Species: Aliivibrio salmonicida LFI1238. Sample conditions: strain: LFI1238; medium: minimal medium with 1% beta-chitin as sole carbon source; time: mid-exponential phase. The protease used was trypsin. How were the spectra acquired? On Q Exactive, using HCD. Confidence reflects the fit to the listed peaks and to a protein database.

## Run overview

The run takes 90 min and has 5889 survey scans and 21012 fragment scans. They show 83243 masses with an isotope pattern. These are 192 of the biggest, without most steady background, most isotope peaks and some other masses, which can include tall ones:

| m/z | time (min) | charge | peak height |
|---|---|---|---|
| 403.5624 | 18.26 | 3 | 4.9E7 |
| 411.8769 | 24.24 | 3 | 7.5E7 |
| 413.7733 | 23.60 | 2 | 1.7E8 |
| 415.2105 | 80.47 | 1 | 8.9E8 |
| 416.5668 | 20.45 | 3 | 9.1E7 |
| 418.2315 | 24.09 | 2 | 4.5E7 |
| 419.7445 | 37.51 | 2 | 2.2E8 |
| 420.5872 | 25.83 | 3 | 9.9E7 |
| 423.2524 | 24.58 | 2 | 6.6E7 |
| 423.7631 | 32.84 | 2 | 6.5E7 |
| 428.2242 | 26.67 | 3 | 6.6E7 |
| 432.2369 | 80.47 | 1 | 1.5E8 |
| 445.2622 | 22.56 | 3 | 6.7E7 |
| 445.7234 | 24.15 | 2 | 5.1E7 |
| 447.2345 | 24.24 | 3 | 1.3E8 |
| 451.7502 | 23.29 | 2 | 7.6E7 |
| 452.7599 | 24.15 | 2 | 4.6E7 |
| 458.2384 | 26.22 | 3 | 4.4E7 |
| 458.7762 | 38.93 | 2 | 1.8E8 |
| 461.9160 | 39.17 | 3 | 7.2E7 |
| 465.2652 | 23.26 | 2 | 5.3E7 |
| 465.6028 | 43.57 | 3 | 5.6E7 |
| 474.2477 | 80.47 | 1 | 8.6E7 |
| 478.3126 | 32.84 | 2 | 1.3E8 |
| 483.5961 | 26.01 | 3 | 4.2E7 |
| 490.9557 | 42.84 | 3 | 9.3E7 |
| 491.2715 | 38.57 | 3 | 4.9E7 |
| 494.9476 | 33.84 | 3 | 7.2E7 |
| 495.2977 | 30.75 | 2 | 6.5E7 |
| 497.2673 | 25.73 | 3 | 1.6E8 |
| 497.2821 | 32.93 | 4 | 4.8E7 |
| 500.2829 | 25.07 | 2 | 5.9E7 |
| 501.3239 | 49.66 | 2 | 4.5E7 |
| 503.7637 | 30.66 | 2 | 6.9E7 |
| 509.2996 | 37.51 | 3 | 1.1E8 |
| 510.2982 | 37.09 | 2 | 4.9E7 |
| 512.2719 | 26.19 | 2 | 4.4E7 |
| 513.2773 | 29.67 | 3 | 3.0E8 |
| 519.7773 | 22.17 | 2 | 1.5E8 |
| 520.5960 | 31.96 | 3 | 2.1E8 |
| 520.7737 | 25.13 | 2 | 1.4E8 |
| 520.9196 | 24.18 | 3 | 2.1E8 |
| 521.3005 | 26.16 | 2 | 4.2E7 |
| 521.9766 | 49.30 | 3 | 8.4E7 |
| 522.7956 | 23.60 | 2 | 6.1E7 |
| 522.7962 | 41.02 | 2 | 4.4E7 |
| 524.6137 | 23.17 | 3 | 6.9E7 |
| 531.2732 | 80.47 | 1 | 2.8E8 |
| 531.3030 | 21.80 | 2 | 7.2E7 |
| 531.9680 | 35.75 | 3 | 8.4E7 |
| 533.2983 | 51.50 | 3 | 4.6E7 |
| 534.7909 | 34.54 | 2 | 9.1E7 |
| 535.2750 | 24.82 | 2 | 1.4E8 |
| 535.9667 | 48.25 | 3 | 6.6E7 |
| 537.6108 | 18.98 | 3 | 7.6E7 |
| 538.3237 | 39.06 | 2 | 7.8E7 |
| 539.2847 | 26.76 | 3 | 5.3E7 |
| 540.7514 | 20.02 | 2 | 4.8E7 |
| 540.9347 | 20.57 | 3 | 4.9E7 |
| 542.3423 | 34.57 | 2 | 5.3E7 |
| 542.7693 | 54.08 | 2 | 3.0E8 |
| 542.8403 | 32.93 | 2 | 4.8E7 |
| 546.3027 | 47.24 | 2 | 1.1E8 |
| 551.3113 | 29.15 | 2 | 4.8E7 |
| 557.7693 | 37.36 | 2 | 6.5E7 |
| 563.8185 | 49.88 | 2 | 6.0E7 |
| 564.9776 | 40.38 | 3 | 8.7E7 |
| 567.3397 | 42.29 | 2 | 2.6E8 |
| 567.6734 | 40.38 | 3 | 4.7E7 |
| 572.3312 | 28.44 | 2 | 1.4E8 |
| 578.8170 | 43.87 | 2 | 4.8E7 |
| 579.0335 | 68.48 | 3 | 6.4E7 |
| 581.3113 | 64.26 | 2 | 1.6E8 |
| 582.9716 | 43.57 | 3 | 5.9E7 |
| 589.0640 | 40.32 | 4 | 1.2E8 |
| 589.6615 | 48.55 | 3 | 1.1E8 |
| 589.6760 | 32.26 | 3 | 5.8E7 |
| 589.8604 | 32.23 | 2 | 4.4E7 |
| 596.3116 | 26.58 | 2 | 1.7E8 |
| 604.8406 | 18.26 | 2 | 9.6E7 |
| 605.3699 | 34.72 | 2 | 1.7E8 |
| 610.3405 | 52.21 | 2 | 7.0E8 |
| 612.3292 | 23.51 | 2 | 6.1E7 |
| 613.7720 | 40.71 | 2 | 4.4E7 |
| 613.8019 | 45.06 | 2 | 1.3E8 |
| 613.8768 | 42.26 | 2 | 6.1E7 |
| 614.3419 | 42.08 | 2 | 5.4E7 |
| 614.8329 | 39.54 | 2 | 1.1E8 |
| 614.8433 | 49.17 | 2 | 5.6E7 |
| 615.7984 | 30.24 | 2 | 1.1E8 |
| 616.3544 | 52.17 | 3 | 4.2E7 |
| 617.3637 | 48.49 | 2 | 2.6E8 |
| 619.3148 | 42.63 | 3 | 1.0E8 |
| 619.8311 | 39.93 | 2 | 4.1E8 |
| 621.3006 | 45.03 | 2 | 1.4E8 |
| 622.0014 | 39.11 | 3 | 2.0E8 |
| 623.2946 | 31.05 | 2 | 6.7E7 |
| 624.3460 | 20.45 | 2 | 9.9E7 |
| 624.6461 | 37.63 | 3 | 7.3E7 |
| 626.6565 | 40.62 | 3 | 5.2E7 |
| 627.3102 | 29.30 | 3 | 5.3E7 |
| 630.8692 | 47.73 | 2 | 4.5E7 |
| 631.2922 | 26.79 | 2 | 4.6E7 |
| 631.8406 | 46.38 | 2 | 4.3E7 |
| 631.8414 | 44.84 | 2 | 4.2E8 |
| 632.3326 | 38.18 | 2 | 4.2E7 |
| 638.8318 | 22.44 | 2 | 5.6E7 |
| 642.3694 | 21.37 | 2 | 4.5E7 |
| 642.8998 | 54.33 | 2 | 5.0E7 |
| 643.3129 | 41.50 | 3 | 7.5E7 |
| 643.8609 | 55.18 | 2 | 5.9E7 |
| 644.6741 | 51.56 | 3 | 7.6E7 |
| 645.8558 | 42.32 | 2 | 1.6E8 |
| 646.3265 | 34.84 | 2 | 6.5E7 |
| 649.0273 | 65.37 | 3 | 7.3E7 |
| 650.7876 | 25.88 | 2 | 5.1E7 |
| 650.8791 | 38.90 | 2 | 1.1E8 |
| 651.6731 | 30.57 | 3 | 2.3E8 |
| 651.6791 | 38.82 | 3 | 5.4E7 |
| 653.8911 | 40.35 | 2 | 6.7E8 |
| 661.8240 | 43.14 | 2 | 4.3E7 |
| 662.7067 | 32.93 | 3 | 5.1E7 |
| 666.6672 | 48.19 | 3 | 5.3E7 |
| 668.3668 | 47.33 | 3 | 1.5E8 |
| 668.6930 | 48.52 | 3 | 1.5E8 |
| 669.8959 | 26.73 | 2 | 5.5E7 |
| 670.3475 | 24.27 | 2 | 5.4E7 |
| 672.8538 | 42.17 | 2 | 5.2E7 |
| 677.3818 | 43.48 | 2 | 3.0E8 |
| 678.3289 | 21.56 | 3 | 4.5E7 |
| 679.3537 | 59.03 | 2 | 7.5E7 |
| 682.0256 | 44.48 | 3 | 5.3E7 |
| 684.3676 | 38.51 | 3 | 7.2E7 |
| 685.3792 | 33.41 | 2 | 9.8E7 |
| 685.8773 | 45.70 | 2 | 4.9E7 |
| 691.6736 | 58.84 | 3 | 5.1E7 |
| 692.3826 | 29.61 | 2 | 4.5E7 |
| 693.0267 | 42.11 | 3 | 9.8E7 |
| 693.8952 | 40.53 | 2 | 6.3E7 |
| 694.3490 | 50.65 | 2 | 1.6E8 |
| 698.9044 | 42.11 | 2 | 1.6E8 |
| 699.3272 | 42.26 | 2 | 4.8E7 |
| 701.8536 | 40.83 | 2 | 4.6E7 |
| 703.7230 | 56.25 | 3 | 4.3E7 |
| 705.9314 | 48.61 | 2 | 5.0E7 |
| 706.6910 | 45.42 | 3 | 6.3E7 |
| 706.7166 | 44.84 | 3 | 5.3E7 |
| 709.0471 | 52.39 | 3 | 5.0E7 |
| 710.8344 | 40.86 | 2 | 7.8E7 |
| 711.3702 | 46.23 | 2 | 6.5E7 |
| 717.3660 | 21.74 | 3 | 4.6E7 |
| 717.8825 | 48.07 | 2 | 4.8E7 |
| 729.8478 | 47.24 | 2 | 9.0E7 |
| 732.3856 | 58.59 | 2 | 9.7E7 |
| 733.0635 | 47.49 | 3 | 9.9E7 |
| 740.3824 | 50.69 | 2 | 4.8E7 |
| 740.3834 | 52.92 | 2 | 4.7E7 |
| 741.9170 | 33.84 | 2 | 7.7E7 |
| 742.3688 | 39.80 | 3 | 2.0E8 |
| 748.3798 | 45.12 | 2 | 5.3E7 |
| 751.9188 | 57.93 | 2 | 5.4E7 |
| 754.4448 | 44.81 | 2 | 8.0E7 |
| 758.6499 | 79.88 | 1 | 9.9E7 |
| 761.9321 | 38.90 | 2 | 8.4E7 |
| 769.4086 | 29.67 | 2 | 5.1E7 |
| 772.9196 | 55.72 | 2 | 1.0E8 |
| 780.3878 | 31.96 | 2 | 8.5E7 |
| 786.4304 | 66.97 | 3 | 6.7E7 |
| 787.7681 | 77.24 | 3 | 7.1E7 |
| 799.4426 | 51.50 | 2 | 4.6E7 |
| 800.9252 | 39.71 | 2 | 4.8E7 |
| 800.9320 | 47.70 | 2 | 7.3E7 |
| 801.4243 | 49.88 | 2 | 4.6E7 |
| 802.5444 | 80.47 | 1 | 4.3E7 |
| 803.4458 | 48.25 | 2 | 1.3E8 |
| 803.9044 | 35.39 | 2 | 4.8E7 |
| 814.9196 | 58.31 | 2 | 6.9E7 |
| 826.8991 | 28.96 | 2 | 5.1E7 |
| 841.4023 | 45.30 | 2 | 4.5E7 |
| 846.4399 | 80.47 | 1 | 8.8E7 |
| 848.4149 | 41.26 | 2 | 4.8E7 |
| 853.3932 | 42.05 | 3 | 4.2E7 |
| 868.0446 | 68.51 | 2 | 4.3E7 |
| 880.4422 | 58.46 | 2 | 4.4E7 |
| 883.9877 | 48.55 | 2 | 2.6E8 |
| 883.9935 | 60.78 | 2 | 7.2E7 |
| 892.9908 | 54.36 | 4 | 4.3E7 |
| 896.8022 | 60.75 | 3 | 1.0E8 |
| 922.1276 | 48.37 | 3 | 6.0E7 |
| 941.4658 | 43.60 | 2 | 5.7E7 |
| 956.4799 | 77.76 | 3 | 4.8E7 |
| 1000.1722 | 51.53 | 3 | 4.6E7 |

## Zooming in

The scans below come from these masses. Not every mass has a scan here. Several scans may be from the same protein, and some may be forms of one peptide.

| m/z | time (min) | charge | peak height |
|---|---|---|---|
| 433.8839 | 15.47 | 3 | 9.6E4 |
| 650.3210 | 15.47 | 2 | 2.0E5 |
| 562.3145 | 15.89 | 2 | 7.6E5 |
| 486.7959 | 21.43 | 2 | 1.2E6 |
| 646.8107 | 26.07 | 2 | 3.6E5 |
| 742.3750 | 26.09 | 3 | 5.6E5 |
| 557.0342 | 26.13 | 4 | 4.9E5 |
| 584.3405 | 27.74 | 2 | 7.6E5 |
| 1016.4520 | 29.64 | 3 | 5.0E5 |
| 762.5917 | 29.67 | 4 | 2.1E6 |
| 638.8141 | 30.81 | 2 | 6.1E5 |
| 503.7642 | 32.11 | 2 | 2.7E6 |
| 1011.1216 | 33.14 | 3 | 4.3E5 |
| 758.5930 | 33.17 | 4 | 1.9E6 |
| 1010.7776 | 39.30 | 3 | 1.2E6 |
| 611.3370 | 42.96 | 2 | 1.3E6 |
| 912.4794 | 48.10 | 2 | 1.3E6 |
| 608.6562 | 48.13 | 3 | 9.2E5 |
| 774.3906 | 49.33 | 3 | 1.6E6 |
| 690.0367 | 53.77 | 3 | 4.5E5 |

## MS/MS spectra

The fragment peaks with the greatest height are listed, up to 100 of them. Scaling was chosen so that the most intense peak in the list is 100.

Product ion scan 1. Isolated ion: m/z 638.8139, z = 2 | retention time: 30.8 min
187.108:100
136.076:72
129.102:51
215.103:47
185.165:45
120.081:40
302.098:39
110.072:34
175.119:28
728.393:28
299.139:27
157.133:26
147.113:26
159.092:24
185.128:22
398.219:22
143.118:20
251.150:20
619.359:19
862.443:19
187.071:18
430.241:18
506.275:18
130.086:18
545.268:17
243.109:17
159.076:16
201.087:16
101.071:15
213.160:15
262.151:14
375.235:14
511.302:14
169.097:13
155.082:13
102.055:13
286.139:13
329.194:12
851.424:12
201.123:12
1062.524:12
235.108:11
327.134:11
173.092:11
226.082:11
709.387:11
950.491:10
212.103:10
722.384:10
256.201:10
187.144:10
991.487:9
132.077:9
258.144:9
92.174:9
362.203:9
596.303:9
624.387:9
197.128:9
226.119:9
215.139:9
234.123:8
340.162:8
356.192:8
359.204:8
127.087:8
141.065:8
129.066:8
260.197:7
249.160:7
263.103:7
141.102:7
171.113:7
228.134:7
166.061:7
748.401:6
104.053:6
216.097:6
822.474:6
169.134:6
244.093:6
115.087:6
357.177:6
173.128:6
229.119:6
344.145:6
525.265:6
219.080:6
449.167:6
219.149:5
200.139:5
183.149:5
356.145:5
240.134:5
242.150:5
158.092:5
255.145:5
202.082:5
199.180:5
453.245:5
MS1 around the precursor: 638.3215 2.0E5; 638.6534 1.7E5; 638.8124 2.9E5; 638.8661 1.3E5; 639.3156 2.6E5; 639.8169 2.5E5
First choice: DVAENELMISR, 0.99
Protein: Bifunctional protein GlmU (glmU, B6EHG2)
Marked peaks:
102.055 → immonium E
104.053 → immonium M
158.092 → y(1)-NH3
175.119 → y(1)
187.108 → a(2)
215.103 → b(2)
258.144 → a(3)
262.151 → y(2)
286.139 → b(3)
357.177 → int(NEL)
375.235 → y(3)
506.275 → y(4)
619.359 → y(5)
748.401 → y(6)
862.443 → y(7)
991.487 → y(8)
1062.524 → y(9)

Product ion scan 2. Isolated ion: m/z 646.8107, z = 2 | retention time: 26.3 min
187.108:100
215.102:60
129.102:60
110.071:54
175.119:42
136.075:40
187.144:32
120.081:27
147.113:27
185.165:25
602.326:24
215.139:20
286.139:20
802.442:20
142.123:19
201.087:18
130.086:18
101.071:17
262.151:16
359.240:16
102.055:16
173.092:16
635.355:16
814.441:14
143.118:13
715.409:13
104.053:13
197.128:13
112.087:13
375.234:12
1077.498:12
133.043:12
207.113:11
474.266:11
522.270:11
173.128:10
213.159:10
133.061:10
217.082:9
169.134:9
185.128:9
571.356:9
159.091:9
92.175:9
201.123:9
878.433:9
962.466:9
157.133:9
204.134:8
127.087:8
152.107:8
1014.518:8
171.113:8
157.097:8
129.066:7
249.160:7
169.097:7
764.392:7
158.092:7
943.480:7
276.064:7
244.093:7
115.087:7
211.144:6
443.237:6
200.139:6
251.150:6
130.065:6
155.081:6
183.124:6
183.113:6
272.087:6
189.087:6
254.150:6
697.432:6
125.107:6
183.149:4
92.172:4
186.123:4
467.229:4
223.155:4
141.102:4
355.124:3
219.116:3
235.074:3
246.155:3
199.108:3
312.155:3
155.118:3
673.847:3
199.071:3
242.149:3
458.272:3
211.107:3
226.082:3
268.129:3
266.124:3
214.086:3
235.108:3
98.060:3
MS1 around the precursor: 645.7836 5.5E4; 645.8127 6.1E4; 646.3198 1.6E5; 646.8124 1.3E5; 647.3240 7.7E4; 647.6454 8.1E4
Against scan 1, the neutral mass is about 15.99 Da heavier. The peaks in common include that scan's b(2), b(3), y(1), y(2) and y(3). Shifted by that mass: scan 1's y(4) to 522.270, y(5) to 635.355, y(6) to 764.392, y(7) to 878.433.
First choice: DVAENELM(ox)ISR, 0.99
Protein: Bifunctional protein GlmU (glmU, B6EHG2)
Marked peaks:
102.055 → immonium E
104.053 → immonium M
112.087 → immonium R-NH3
158.092 → y(1)-NH3
175.119 → y(1)
187.108 → a(2)
215.102 → b(2)
262.151 → y(2)
268.129 → b(3)-H2O
286.139 → b(3)
375.234 → y(3)
458.272 → y(4)-CH4SO
522.270 → y(4)
571.356 → y(5)-CH4SO
635.355 → y(5)
764.392 → y(6)
814.441 → y(7)-CH4SO
878.433 → y(7)
943.480 → y(8)-CH4SO
1014.518 → y(9)-CH4SO

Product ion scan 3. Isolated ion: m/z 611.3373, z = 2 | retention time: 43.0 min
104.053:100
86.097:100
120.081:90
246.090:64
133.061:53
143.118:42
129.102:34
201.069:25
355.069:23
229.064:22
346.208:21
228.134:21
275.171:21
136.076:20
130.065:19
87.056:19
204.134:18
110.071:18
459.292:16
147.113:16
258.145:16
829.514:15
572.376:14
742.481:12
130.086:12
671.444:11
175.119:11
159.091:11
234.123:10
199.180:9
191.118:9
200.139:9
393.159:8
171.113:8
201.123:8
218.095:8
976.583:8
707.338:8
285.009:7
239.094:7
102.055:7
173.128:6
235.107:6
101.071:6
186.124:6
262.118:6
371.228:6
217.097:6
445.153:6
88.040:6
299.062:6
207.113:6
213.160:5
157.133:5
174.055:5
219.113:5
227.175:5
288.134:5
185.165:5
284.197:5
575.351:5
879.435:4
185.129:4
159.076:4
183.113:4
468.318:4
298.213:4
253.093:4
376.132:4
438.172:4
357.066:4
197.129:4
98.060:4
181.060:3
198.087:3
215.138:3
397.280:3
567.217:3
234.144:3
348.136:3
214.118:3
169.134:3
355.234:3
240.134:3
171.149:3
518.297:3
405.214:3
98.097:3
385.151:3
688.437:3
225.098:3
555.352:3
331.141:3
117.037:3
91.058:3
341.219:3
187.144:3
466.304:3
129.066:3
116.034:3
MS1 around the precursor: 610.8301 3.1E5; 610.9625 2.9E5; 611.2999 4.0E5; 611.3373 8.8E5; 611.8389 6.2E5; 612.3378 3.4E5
First choice: MNFSAVILAAGK, 0.99
Protein: Bifunctional protein GlmU (glmU, B6EHG2)
Marked peaks:
86.097 → immonium L/I
87.056 → immonium N
101.071 → int(AG-CO)
104.053 → immonium M
120.081 → immonium F
129.066 → int(AG)
129.102 → y(1)-H2O
130.086 → y(1)-NH3
143.118 → int(AV-CO)
147.113 → y(1)
157.133 → int(LA-CO)
159.076 → int(SA)
171.113 → int(AV)
185.129 → int(LA)
185.165 → int(VI-CO)
186.124 → y(2)-H2O
199.180 → int(IL-CO)
204.134 → y(2)
207.113 → int(FS-CO)
213.160 → int(VI)
217.097 → int(FS-H2O)
218.095 → a(2)
227.175 → int(IL)
229.064 → b(2)-NH3
234.123 → int(NF-CO)
235.107 → int(FS)
246.090 → b(2)
258.145 → y(3)-NH3
262.118 → int(NF)
275.171 → y(3)
284.197 → int(AVI)
298.213 → int(ILA)
346.208 → y(4)
371.228 → int(SAVI)
376.132 → b(3)-NH3
393.159 → b(3)
397.280 → int(AVIL)
405.214 → int(FSAV)
459.292 → y(5)
555.352 → y(6)-NH3
572.376 → y(6)
671.444 → y(7)
742.481 → y(8)
829.514 → y(9)
976.583 → y(10)

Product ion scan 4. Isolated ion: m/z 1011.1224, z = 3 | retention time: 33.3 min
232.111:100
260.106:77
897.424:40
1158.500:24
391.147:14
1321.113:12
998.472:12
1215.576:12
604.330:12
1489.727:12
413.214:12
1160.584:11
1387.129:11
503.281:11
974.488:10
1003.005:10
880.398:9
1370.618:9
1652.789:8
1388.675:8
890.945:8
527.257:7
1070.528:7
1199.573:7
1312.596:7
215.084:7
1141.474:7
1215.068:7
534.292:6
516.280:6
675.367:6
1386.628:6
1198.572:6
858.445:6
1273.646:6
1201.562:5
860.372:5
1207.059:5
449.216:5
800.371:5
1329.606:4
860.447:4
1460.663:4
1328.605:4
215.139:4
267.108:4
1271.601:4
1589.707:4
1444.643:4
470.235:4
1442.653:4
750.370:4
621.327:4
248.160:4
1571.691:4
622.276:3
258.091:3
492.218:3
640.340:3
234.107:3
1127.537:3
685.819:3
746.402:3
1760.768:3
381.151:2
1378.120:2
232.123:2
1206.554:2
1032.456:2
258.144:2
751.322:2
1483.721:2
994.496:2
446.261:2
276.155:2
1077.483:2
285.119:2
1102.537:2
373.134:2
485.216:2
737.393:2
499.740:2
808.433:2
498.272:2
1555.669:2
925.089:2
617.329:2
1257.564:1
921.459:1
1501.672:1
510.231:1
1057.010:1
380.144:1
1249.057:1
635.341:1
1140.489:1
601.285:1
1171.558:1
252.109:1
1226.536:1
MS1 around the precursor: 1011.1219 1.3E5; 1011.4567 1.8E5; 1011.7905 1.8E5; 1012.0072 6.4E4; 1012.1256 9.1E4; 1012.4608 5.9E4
First choice: C(cam)VMPDTRPGIAFDENGIC(cam)TPC(cam)LNHEK, 0.99
Protein: Putative outer membrane protein (VSAL_I0165, B6EPC2)
Marked peaks:
232.111 → a(2)
252.109 → int(NH)
258.091 → int(PC(cam))
258.144 → y(2)-H2O
260.106 → b(2)
267.108 → int(HE)
276.155 → y(2)
373.134 → b(3)-H2O
381.151 → int(NHE)
391.147 → b(3)
413.214 → y(3)
449.216 → y(7)++
470.235 → int(PDTR)
485.216 → int(PC(cam)LN)
499.740 → y(8)++
510.231 → y(4)-NH3
527.257 → y(4)
622.276 → int(PC(cam)LNH)
640.340 → y(5)
751.322 → int(PC(cam)LNHE)
800.371 → y(6)
860.372 → b(7)
880.398 → y(7)-NH3
897.424 → y(7)
998.472 → y(8)
1077.483 → y(19)-H2O++
1127.537 → b(10)
1140.489 → y(9)-H2O
1141.474 → y(9)-NH3
1158.500 → y(9)
1198.572 → b(11)
1199.573 → b(11) M+1
1206.554 → y(21)-NH3++
1207.059 → y(21)-NH3++ M+1
1215.068 → y(21)++
1215.576 → y(21)++ M+1
1312.596 → y(23)-NH3++
1321.113 → y(23)++
1328.605 → y(11)
1329.606 → y(11) M+1
1378.120 → y(24)-NH3++
1386.628 → y(24)++
1387.129 → y(24)++ M+1
1442.653 → y(12)
1460.663 → b(13)
1571.691 → y(13)
1589.707 → b(14)
1760.768 → b(16)

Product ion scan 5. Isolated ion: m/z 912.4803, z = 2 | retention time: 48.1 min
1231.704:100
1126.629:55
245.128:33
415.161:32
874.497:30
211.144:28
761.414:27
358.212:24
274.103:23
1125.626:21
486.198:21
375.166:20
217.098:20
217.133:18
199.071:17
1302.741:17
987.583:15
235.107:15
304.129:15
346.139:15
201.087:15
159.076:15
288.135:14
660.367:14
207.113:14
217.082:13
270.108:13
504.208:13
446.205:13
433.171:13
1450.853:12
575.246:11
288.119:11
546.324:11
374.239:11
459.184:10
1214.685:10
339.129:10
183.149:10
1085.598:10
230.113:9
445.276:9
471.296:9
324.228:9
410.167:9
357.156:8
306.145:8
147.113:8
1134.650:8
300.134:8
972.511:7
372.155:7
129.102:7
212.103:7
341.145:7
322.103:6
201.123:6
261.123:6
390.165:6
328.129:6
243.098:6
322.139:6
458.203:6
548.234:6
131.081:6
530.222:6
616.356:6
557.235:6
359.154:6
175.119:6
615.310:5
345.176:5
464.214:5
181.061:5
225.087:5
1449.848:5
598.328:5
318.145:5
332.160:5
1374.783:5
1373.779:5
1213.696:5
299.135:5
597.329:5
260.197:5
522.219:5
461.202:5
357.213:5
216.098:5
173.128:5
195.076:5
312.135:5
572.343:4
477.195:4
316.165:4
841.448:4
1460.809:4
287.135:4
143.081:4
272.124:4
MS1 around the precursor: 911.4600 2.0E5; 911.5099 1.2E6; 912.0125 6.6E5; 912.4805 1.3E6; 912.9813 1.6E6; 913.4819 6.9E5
First choice: ESFSAAPFILTNTANIK, 0.99
Protein: Lipoprotein (VSAL_I2564, B6EKZ6)
Marked peaks:
129.102 → y(1)-H2O
147.113 → y(1)
199.071 → b(2)-H2O
212.103 → int(SAA-H2O)
217.082 → b(2)
230.113 → int(SAA)
260.197 → y(2)
287.135 → int(NTA)
288.135 → int(FSA-H2O)
304.129 → int(SFS-H2O)
306.145 → int(FSA)
316.165 → int(APF)
322.139 → int(SFS)
346.139 → b(3)-H2O
357.213 → y(3)-NH3
358.212 → int(PFI)
374.239 → y(3)
433.171 → b(4)-H2O
445.276 → y(4)
471.296 → int(PFIL)
504.208 → b(5)-H2O
522.219 → b(5)
546.324 → y(5)
572.343 → int(PFILT)
575.246 → b(6)-H2O
616.356 → y(11)++
660.367 → y(6)
761.414 → y(7)
874.497 → y(8)
987.583 → y(9)
1134.650 → y(10)
1213.696 → y(11)-H2O
1214.685 → y(11)-NH3
1231.704 → y(11)
1302.741 → y(12)
1373.779 → y(13)
1374.783 → y(13) M+1
1460.809 → y(14)

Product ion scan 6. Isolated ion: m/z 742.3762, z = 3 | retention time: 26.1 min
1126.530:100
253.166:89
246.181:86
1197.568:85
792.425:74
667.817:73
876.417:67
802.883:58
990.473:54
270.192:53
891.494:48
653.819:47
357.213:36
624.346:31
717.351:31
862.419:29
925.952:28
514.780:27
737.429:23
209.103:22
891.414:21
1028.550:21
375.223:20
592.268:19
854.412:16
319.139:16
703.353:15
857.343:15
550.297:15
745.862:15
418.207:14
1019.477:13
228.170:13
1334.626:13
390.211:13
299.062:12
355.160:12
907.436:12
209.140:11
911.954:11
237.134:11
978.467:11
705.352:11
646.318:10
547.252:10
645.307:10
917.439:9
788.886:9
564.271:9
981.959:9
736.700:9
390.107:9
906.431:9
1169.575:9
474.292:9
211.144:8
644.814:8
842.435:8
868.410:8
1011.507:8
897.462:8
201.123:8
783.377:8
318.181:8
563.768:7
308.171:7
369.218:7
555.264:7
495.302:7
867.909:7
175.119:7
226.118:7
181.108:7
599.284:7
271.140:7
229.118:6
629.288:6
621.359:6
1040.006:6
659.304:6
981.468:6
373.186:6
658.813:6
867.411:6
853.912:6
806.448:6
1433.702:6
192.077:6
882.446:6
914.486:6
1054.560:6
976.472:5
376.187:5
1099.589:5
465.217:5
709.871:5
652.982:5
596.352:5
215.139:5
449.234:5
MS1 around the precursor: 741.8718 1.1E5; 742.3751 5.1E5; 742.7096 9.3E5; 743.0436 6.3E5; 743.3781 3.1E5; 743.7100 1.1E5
First choice: LRPGAELC(cam)NDAHVGNFVEVK, 0.99
Protein: Bifunctional protein GlmU (glmU, B6EHG2)
Marked peaks:
175.119 → b(3)-H2O++
181.108 → int(AH-CO)
201.123 → int(VE-CO)
209.103 → int(AH)
209.140 → int(HV-CO)
226.118 → int(PGA)
228.170 → y(2)-H2O
229.118 → int(VE)
237.134 → int(HV)
246.181 → y(2)
253.166 → b(2)-NH3
270.192 → b(2)
271.140 → int(VGN)
308.171 → int(AHV)
319.139 → int(GNF)
355.160 → int(PGAE)
357.213 → y(3)-H2O
369.218 → b(7)++
375.223 → y(3)
376.187 → int(FVE)
390.107 → int(C(cam)ND)
418.207 → int(VGNF)
449.234 → b(8)++
474.292 → y(4)
495.302 → b(5)
514.780 → y(9)++
550.297 → y(10)++
563.768 → b(10)++
564.271 → b(10)++ M+1
596.352 → a(6)
599.284 → b(11)++
621.359 → y(5)
624.346 → b(6)
658.813 → b(12)-H2O++
659.304 → b(12)-NH3++
667.817 → b(12)++
717.351 → b(13)++
736.700 → precursor-NH3+++
737.429 → b(7)
745.862 → b(14)++
792.425 → y(7)
802.883 → b(15)++
867.411 → b(16)-H2O++
867.909 → b(16)-NH3++
868.410 → b(16)-NH3++ M+1
876.417 → b(16)++
891.494 → y(8)
897.462 → b(8)
917.439 → b(17)-NH3++
925.952 → b(17)++
978.467 → y(18)++
981.468 → b(18)-H2O++
981.959 → b(18)-NH3++
990.473 → b(18)++
1011.507 → b(9)
1028.550 → y(9)
1040.006 → b(19)++
1099.589 → y(10)
1126.530 → b(10)
1169.575 → a(11)
1197.568 → b(11)
1334.626 → b(12)
1433.702 → b(13)

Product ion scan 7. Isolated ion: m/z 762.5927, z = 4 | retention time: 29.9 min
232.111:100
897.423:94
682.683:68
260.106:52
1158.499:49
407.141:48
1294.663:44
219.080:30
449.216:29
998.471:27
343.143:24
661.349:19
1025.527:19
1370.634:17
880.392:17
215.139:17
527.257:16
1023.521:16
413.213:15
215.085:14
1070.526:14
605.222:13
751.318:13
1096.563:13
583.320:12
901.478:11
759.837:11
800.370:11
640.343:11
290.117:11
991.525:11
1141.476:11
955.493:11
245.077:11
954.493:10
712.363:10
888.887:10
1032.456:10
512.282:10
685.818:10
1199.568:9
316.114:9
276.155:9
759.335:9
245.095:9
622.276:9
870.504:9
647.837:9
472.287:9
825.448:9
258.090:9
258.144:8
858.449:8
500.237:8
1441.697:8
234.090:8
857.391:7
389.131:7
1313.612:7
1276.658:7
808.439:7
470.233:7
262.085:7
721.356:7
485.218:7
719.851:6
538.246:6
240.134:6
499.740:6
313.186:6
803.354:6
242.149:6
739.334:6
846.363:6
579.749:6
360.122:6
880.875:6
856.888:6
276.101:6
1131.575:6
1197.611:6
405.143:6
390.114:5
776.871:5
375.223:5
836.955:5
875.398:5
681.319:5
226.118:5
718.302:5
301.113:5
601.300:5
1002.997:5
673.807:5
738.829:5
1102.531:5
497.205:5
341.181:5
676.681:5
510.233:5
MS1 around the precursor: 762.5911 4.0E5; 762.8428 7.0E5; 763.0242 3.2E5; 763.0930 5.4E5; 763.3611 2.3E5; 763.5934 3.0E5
Relative to scan 4, the neutral mass is about 16.00 Da heavier. Recurring here: scan 4's y(4), y(5), y(6), y(7), y(7)++, y(8), y(8)++ and y(9). Moved by the same mass: scan 4's b(3) to 407.141.
First choice: C(cam)VM(ox)PDTRPGIAFDENGIC(cam)TPC(cam)LNHEK, 0.99
Protein: Putative outer membrane protein (VSAL_I0165, B6EPC2)
Marked peaks:
232.111 → a(2)
234.090 → int(C(cam)T-CO)
242.149 → int(GIA)
245.077 → int(DE)
245.095 → int(M(ox)P)
258.090 → int(PC(cam))
258.144 → y(2)-H2O
260.106 → b(2)
262.085 → int(C(cam)T)
276.155 → y(2)
301.113 → int(ENG)
343.143 → b(3)-CH4SO
360.122 → int(M(ox)PD)
389.131 → b(3)-H2O
407.141 → b(3)
413.213 → y(3)
449.216 → y(7)++
470.233 → int(PDTR)
485.218 → int(PC(cam)LN)
499.740 → y(8)++
500.237 → y(8)++ M+1
510.233 → y(4)-NH3
527.257 → y(4)
579.749 → y(9)++
601.300 → int(PGIAFD)
622.276 → int(PC(cam)LNH)
640.343 → y(5)
681.319 → b(12)++
738.829 → b(13)++
739.334 → b(13)++ M+1
751.318 → int(PC(cam)LNHE)
800.370 → y(6)
803.354 → b(14)++
880.392 → y(7)-NH3
888.887 → b(16)++
897.423 → y(7)
998.471 → y(8)
1141.476 → y(9)-NH3
1158.499 → y(9)

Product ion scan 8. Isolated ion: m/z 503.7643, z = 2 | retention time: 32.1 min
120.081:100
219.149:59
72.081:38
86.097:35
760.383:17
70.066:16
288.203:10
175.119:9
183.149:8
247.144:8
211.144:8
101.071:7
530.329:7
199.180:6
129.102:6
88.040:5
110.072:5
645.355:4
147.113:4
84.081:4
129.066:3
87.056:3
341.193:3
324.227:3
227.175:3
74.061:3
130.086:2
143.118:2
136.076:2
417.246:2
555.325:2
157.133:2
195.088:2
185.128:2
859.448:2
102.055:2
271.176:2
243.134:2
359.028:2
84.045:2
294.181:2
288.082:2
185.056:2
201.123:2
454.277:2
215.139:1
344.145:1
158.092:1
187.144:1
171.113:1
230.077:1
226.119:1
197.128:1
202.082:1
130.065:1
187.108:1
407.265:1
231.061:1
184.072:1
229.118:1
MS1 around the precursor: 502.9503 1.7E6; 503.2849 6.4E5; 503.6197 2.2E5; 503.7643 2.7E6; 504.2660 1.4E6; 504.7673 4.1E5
First choice: FVDDLELR, 0.99
Protein: Lipoprotein (VSAL_I2564, B6EKZ6)
Marked peaks:
72.081 → immonium V
84.045 → immonium E-H2O
86.097 → immonium L/I
88.040 → immonium D
102.055 → immonium E
120.081 → immonium F
158.092 → y(1)-NH3
175.119 → y(1)
201.123 → int(DL-CO)
215.139 → int(LE-CO)
219.149 → a(2)
229.118 → int(DL)
231.061 → int(DD)
243.134 → int(LE)
247.144 → b(2)
271.176 → y(2)-NH3
288.203 → y(2)
344.145 → int(DDL)
417.246 → y(3)
530.329 → y(4)
645.355 → y(5)
760.383 → y(6)
859.448 → y(7)
Likely also present: GAPLLIGDDVTIGHK, charge 3, m/z 502.62; its peaks: b(2) 129.066, y(1) 147.113, b(3) 226.119, y(3) 341.193, y(4) 454.277, y(5) 555.325

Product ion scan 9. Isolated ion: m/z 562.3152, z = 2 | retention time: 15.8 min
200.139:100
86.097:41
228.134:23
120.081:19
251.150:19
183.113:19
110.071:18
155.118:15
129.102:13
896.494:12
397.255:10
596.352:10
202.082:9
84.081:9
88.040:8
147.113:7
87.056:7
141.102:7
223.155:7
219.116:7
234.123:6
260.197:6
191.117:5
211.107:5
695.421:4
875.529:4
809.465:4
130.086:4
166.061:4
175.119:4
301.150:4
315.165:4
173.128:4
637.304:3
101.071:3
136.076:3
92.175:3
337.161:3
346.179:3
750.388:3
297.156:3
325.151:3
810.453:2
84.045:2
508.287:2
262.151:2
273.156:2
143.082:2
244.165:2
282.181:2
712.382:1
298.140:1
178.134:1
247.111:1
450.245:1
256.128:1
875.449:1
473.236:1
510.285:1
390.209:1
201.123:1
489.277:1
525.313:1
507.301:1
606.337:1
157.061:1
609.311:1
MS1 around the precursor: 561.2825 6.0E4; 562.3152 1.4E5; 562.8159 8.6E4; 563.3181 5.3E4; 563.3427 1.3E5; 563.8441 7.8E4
First choice: NISNVAQHLK, 0.99
Protein: Lipoprotein (VSAL_I2564, B6EKZ6)
Marked peaks:
84.045 → immonium Q-NH3
84.081 → immonium K-NH3
86.097 → immonium L/I
87.056 → a(1)
101.071 → immonium Q
110.071 → immonium H
129.102 → y(1)-H2O
130.086 → y(1)-NH3
147.113 → y(1)
173.128 → int(IS-CO)
183.113 → int(IS-H2O)
200.139 → a(2)
201.123 → int(IS)
202.082 → int(SN)
211.107 → b(2)-NH3
223.155 → int(HL-CO)
228.134 → b(2)
251.150 → int(HL)
260.197 → y(2)
297.156 → b(3)-H2O
298.140 → b(3)-NH3
301.150 → int(SNV)
315.165 → b(3)
337.161 → int(AQH)
397.255 → y(3)
450.245 → int(AQHL)
507.301 → y(4)-H2O
508.287 → y(4)-NH3
525.313 → y(4)
596.352 → y(5)
695.421 → y(6)
809.465 → y(7)
896.494 → y(8)

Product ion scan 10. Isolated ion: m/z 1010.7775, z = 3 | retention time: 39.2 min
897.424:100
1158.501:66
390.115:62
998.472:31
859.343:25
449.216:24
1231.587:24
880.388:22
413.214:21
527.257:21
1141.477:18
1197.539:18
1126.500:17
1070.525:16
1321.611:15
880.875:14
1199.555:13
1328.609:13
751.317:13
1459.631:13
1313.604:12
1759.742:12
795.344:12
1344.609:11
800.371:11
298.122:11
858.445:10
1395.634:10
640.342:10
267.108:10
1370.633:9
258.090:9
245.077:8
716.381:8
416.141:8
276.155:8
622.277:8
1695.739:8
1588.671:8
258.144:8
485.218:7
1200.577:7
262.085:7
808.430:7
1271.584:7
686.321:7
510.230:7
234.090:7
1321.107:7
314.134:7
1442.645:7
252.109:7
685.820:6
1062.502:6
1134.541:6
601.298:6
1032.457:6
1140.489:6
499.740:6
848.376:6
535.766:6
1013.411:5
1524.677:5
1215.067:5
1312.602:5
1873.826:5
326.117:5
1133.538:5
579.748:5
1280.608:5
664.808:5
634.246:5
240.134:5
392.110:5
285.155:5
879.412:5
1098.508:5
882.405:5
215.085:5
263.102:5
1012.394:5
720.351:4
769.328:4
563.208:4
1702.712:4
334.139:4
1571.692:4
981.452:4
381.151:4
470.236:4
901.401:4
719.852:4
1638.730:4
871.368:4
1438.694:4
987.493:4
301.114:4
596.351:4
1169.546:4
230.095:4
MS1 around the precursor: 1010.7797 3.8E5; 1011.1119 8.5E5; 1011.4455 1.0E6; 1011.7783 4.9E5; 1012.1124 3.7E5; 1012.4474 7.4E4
Relative to scan 7, the neutral mass is about 17.03 Da lighter. The peaks in common include scan 7's y(4), y(5), y(6), y(7), y(7)++, y(8), y(8)++ and y(9). Shifted by that mass: that scan's b(3) to 390.115.
First choice: C(pyrocam)VM(ox)PDTRPGIAFDENGIC(cam)TPC(cam)LNHEK, 0.75
Protein: Putative outer membrane protein (VSAL_I0165, B6EPC2), if the peptide is right
Marked peaks:
215.085 → a(2)
230.095 → int(PC(cam)-CO)
234.090 → int(C(cam)T-CO)
245.077 → int(DE)
252.109 → int(NH)
258.090 → int(PC(cam))
258.144 → y(2)-H2O
262.085 → int(C(cam)T)
263.102 → int(FD)
267.108 → int(HE)
276.155 → y(2)
285.155 → int(NGI)
301.114 → int(ENG)
314.134 → int(PDT)
326.117 → b(3)-CH4SO
334.139 → int(AFD)
381.151 → int(NHE)
390.115 → b(3)
413.214 → y(3)
416.141 → int(DENG)
449.216 → y(7)++
470.236 → int(PDTR)
485.218 → int(PC(cam)LN)
499.740 → y(8)++
510.230 → y(4)-NH3
527.257 → y(4)
601.298 → int(PGIAFD)
622.277 → int(PC(cam)LNH)
640.342 → y(5)
664.808 → y(11)++
751.317 → int(PC(cam)LNHE)
795.344 → b(7)-CH4SO
800.371 → y(6)
859.343 → b(7)
871.368 → b(16)-H2O++
879.412 → y(7)-H2O
897.424 → y(7)
981.452 → y(8)-NH3
998.472 → y(8)
1013.411 → b(9)
1062.502 → b(10)-CH4SO
1098.508 → a(10)
1126.500 → b(10)
1133.538 → b(11)-CH4SO
1134.541 → b(11)-CH4SO M+1
1140.489 → y(9)-H2O
1141.477 → y(9)-NH3
1158.501 → y(9)
1169.546 → a(11)
1197.539 → b(11)
1215.067 → y(21)++
1271.584 → y(10)
1280.608 → b(12)-CH4SO
1312.602 → y(23)-NH3++
1321.107 → y(23)++
1321.611 → y(23)++ M+1
1328.609 → y(11)
1344.609 → b(12)
1395.634 → b(13)-CH4SO
1442.645 → y(12)
1459.631 → b(13)
1524.677 → b(14)-CH4SO
1571.692 → y(13)
1588.671 → b(14)
1638.730 → b(15)-CH4SO
1695.739 → b(16)-CH4SO
1702.712 → b(15)
1759.742 → b(16)

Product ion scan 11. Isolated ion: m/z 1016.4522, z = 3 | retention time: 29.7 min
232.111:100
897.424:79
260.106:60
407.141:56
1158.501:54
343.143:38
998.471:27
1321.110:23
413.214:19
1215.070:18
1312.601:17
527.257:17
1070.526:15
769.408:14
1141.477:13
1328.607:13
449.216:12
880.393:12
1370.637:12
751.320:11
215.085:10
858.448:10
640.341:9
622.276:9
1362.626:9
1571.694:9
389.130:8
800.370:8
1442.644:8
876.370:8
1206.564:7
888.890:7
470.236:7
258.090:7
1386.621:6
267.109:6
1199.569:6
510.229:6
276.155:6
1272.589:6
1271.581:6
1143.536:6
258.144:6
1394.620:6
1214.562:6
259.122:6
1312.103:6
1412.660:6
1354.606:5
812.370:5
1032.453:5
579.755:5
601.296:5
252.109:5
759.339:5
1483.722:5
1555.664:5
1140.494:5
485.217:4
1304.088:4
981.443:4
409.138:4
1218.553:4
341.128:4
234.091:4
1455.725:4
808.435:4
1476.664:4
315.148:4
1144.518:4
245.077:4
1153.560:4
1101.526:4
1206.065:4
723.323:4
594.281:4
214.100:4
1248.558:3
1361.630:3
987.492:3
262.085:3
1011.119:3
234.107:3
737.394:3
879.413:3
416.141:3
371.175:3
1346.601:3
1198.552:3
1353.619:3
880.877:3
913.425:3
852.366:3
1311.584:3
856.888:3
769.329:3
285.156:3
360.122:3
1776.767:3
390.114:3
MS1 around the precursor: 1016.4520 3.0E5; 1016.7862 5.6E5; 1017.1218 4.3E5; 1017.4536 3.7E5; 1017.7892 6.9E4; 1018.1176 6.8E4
Same neutral mass as scan 7, at another charge and at about the same time. Recurring here: that scan's y(4), y(5), y(6), y(7), y(7)++, y(8), y(9) and y(9)++.
First choice: C(cam)VM(ox)PDTRPGIAFDENGIC(cam)TPC(cam)LNHEK, 0.99
Protein: Putative outer membrane protein (VSAL_I0165, B6EPC2)
Marked peaks:
232.111 → a(2)
234.091 → int(C(cam)T-CO)
245.077 → int(DE)
252.109 → int(NH)
258.090 → int(PC(cam))
258.144 → y(2)-H2O
260.106 → b(2)
262.085 → int(C(cam)T)
267.109 → int(HE)
276.155 → y(2)
285.156 → int(NGI)
343.143 → b(3)-CH4SO
360.122 → int(M(ox)PD)
371.175 → int(PC(cam)L)
389.130 → b(3)-H2O
407.141 → b(3)
413.214 → y(3)
416.141 → int(DENG)
449.216 → y(7)++
470.236 → int(PDTR)
485.217 → int(PC(cam)LN)
510.229 → y(4)-NH3
527.257 → y(4)
579.755 → y(9)++
601.296 → int(PGIAFD)
622.276 → int(PC(cam)LNH)
640.341 → y(5)
751.320 → int(PC(cam)LNHE)
800.370 → y(6)
812.370 → b(7)-CH4SO
876.370 → b(7)
879.413 → y(7)-H2O
880.393 → y(7)-NH3
888.890 → b(16)++
897.424 → y(7)
981.443 → y(8)-NH3
998.471 → y(8)
1140.494 → y(9)-H2O
1141.477 → y(9)-NH3
1143.536 → b(10)
1158.501 → y(9)
1206.065 → y(21)-H2O++
1206.564 → y(21)-NH3++
1214.562 → b(11)
1215.070 → y(21)++
1271.581 → y(10)
1272.589 → y(22)++
1311.584 → y(11)-NH3
1312.103 → y(23)-H2O++
1312.601 → y(23)-NH3++
1321.110 → y(23)++
1328.607 → y(11)
1361.630 → b(12)
1362.626 → y(24)-CH4SO++
1394.620 → y(24)++
1412.660 → b(13)-CH4SO
1442.644 → y(12)
1476.664 → b(13)
1571.694 → y(13)
1776.767 → b(16)

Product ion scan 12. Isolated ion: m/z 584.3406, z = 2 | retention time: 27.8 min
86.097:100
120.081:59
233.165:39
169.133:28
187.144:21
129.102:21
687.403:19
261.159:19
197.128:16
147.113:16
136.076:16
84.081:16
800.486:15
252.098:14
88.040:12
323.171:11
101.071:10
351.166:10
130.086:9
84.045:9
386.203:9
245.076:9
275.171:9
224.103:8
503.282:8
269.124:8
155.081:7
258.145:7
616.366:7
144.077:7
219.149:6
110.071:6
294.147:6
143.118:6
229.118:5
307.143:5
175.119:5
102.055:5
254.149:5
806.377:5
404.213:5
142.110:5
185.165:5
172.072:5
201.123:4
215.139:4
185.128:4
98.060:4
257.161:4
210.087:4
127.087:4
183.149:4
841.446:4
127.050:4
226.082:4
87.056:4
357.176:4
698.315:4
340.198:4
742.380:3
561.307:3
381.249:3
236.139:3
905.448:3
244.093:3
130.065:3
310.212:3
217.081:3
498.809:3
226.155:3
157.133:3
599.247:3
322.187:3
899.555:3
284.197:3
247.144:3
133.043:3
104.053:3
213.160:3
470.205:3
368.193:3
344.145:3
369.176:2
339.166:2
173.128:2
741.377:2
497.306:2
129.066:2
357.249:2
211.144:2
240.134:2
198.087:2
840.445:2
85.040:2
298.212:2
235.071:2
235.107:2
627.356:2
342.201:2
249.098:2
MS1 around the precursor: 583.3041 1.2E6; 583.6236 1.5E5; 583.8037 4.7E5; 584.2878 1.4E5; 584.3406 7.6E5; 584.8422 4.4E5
First choice: NGPVIAIVEQK, 0.99
Protein: Bifunctional protein GlmU (glmU, B6EHG2)
Marked peaks:
84.045 → immonium E-H2O
84.081 → immonium K-NH3
86.097 → immonium L/I
87.056 → a(1)
101.071 → immonium Q
102.055 → immonium E
129.102 → y(1)-H2O
130.086 → y(1)-NH3
144.077 → a(2)
147.113 → y(1)
172.072 → b(2)
252.098 → b(3)-NH3
254.149 → int(GPV)
257.161 → y(2)-H2O
258.145 → y(2)-NH3
269.124 → b(3)
275.171 → y(2)
284.197 → int(VIA)
298.212 → int(IAI)
310.212 → int(PVI)
339.166 → int(VEQ-H2O)
340.198 → a(4)
342.201 → int(IVE)
351.166 → b(4)-NH3
357.176 → int(VEQ)
368.193 → b(4)
381.249 → int(PVIA)
386.203 → y(3)-H2O
404.213 → y(3)
498.809 → y(9)++
503.282 → y(4)
616.366 → y(5)
687.403 → y(6)
800.486 → y(7)
899.555 → y(8)

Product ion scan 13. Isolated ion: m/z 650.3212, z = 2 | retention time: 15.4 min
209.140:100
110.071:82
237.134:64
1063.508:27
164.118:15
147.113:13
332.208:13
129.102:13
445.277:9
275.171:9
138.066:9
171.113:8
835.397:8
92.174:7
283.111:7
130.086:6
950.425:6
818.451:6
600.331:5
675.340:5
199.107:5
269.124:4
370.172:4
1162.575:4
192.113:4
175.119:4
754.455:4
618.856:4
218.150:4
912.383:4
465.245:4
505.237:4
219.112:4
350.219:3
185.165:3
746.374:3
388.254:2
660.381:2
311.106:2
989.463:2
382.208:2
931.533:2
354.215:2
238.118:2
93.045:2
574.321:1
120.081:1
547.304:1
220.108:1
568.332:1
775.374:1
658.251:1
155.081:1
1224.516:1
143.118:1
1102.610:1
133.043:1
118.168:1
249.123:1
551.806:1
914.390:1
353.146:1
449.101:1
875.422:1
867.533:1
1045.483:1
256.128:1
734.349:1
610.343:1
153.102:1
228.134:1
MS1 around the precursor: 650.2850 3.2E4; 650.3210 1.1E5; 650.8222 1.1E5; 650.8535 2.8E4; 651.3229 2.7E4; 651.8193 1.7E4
First choice: HVIDTC(cam)EGLGAK, 0.99
Protein: Bifunctional protein GlmU (glmU, B6EHG2)
Marked peaks:
110.071 → immonium H
129.102 → y(1)-H2O
130.086 → y(1)-NH3
133.043 → immonium C(cam)
143.118 → int(GL-CO)
147.113 → y(1)
171.113 → int(GL)
209.140 → a(2)
218.150 → y(2)
228.134 → int(GLG)
237.134 → b(2)
275.171 → y(3)
332.208 → b(3)-H2O
350.219 → b(3)
388.254 → y(4)
445.277 → y(5)
465.245 → b(4)
574.321 → y(6)
734.349 → y(7)
835.397 → y(8)
912.383 → b(8)
950.425 → y(9)
1063.508 → y(10)
1162.575 → y(11)
Likely also present: TPGNISAIRPM(ox)K, charge 2, m/z 650.86; its peaks: b(2) 199.107, b(3) 256.128, b(4) 370.172, y(4) 547.304, y(5) 660.381, y(7) 818.451, y(8) 931.533, y(10) 1102.610

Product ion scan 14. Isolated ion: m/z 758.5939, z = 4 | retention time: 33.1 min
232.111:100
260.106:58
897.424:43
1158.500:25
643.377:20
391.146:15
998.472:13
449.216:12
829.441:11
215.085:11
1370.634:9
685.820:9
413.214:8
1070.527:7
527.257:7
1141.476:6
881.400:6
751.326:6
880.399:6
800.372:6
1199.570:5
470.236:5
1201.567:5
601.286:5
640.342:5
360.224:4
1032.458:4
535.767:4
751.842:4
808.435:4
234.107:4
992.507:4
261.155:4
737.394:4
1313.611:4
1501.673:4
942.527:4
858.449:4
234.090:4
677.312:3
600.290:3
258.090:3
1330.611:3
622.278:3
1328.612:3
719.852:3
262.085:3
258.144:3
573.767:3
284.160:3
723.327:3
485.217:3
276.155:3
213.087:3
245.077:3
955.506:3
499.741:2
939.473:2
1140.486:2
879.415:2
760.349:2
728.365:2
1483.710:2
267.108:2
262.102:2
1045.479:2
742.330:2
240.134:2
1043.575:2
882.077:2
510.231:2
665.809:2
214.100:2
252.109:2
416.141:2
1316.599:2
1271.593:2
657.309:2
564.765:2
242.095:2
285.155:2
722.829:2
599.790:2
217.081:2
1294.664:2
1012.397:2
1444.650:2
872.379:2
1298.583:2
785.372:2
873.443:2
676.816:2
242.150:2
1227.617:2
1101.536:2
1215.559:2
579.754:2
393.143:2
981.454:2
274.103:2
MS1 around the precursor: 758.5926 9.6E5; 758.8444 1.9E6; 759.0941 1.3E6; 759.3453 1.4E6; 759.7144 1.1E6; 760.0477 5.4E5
Same neutral mass as scan 4, at another charge and at about the same time. Recurring here: that scan's y(5), y(6), y(7), y(7)++, y(8), y(8)++, y(9) and y(11).
First choice: C(cam)VMPDTRPGIAFDENGIC(cam)TPC(cam)LNHEK, 0.98
Protein: Putative outer membrane protein (VSAL_I0165, B6EPC2)
Marked peaks:
213.087 → int(PD)
217.081 → int(DT)
232.111 → a(2)
234.090 → int(C(cam)T-CO)
242.095 → b(2)-H2O
242.150 → int(GIA)
245.077 → int(DE)
252.109 → int(NH)
258.090 → int(PC(cam))
258.144 → y(2)-H2O
260.106 → b(2)
262.085 → int(C(cam)T)
267.108 → int(HE)
276.155 → y(2)
285.155 → int(NGI)
391.146 → b(3)
413.214 → y(3)
416.141 → int(DENG)
449.216 → y(7)++
470.236 → int(PDTR)
485.217 → int(PC(cam)LN)
499.741 → y(8)++
510.231 → y(4)-NH3
527.257 → y(4)
579.754 → y(9)++
599.790 → b(11)++
622.278 → int(PC(cam)LNH)
640.342 → y(5)
800.372 → y(6)
872.379 → b(16)-NH3++
879.415 → y(7)-H2O
880.399 → y(7)-NH3
881.400 → y(7)-NH3 M+1
897.424 → y(7)
981.454 → y(8)-NH3
998.472 → y(8)
1140.486 → y(9)-H2O
1141.476 → y(9)-NH3
1158.500 → y(9)
1271.593 → y(10)
1328.612 → y(11)

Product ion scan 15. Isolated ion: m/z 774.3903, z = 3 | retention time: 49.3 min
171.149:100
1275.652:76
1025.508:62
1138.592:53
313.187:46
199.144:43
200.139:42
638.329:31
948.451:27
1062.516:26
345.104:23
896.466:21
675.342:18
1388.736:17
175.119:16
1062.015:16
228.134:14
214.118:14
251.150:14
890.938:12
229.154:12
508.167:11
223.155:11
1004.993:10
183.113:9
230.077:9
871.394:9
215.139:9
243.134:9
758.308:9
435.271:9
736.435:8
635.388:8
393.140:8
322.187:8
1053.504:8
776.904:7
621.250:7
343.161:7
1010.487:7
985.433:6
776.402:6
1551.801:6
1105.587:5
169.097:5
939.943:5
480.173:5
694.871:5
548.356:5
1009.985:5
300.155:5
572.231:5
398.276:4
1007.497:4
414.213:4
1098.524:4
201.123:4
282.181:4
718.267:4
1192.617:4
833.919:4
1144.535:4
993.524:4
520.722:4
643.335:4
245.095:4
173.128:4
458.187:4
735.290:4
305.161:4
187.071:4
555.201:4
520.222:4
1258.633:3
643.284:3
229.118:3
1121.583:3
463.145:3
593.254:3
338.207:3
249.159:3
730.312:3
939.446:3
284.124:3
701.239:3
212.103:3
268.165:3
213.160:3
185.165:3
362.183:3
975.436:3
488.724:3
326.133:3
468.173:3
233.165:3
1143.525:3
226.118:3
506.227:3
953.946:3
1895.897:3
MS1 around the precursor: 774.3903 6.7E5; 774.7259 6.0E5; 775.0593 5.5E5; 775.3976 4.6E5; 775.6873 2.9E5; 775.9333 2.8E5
First choice: VVNIDNDYIHIEC(cam)TSLLFR, 0.99
Protein: Lipoprotein (VSAL_I2564, B6EKZ6)
Marked peaks:
171.149 → a(2)
173.128 → int(SL-CO)
175.119 → y(1)
183.113 → int(SL-H2O)
199.144 → b(2)
200.139 → int(NI-CO)
201.123 → int(SL)
214.118 → int(VN)
215.139 → int(IE-CO)
223.155 → int(IH-CO)
228.134 → int(NI)
229.118 → int(ID)
230.077 → int(DN)
243.134 → int(IE)
251.150 → int(IH)
305.161 → y(2)-NH3
313.187 → b(3)
322.187 → y(2)
343.161 → int(NID)
345.104 → int(DND)
393.140 → int(NDY)
414.213 → int(YIH)
435.271 → y(3)
458.187 → int(IDND)
506.227 → int(NDYI)
508.167 → int(DNDY)
548.356 → y(4)
635.388 → y(5)
638.329 → y(10)++
694.871 → y(11)++
736.435 → y(6)
776.402 → y(12)++
776.904 → y(12)++ M+1
833.919 → y(13)++
890.938 → y(14)++
896.466 → y(7)
939.446 → y(15)-H2O++
939.943 → y(15)-NH3++
948.451 → y(15)++
1004.993 → y(16)++
1007.497 → y(8)-H2O
1025.508 → y(8)
1053.504 → y(17)-NH3++
1062.015 → y(17)++
1062.516 → y(17)++ M+1
1138.592 → y(9)
1258.633 → y(10)-NH3
1275.652 → y(10)
1388.736 → y(11)
1551.801 → y(12)
1895.897 → y(15)

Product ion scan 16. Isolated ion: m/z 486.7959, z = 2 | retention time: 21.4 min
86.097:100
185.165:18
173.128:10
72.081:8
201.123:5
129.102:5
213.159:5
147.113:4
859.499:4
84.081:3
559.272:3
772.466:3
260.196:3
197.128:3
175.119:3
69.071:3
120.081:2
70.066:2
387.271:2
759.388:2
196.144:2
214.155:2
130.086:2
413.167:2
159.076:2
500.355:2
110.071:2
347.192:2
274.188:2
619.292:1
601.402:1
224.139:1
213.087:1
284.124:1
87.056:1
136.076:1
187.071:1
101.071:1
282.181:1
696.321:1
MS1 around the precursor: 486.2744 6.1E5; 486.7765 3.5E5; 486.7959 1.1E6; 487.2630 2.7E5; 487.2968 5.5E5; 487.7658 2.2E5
First choice: ISGNTLIVR, 0.99
Protein: Lipoprotein (VSAL_I2564, B6EKZ6)
Marked peaks:
72.081 → immonium V
86.097 → immonium L/I
87.056 → immonium N
173.128 → a(2)
175.119 → y(1)
185.165 → int(IV-CO)
201.123 → b(2)
213.159 → int(IV)
274.188 → y(2)
387.271 → y(3)
500.355 → y(4)
601.402 → y(5)
772.466 → y(7)
859.499 → y(8)

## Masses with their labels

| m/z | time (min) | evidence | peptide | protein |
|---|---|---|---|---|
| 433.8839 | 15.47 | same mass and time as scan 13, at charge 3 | HVIDTC(cam)EGLGAK | glmU |
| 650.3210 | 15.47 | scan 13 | HVIDTC(cam)EGLGAK | glmU |
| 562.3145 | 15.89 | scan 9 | NISNVAQHLK | Lipoprotein (B6EKZ6) |
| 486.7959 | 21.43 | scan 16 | ISGNTLIVR | Lipoprotein (B6EKZ6) |
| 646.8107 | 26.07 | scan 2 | DVAENELM(ox)ISR | glmU |
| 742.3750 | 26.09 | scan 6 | LRPGAELC(cam)NDAHVGNFVEVK | glmU |
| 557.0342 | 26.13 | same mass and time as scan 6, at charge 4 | LRPGAELC(cam)NDAHVGNFVEVK | glmU |
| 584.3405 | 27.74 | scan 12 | NGPVIAIVEQK | glmU |
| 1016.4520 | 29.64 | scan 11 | C(cam)VM(ox)PDTRPGIAFDENGIC(cam)TPC(cam)LNHEK | Putative outer membrane protein (B6EPC2) |
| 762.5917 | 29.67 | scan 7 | C(cam)VM(ox)PDTRPGIAFDENGIC(cam)TPC(cam)LNHEK | Putative outer membrane protein (B6EPC2) |
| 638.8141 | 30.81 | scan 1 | DVAENELMISR | glmU |
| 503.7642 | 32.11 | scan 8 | FVDDLELR | Lipoprotein (B6EKZ6) |
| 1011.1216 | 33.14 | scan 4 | C(cam)VMPDTRPGIAFDENGIC(cam)TPC(cam)LNHEK | Putative outer membrane protein (B6EPC2) |
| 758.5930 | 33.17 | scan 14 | C(cam)VMPDTRPGIAFDENGIC(cam)TPC(cam)LNHEK | Putative outer membrane protein (B6EPC2) |
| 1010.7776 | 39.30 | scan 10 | C(pyrocam)VM(ox)PDTRPGIAFDENGIC(cam)TPC(cam)LNHEK (uncertain) | Putative outer membrane protein (B6EPC2), if the peptide is right |
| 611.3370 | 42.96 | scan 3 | MNFSAVILAAGK | glmU |
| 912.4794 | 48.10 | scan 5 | ESFSAAPFILTNTANIK | Lipoprotein (B6EKZ6) |
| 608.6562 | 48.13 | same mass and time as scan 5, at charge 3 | ESFSAAPFILTNTANIK | Lipoprotein (B6EKZ6) |
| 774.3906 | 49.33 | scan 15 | VVNIDNDYIHIEC(cam)TSLLFR | Lipoprotein (B6EKZ6) |
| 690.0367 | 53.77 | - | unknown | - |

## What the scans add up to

- Scans 1, 2, 3, 6, 12 and 13: 5 peptides of Bifunctional protein GlmU (glmU, B6EHG2). These scans cover residues 1-12, 35-46, 143-153, 329-348 and 427-437 of its 452 residues.
- Scans 5, 8, 9, 15 and 16: 5 peptides of Lipoprotein (VSAL_I2564, B6EKZ6). These scans cover residues 46-72 and 76-111 of its 143 residues.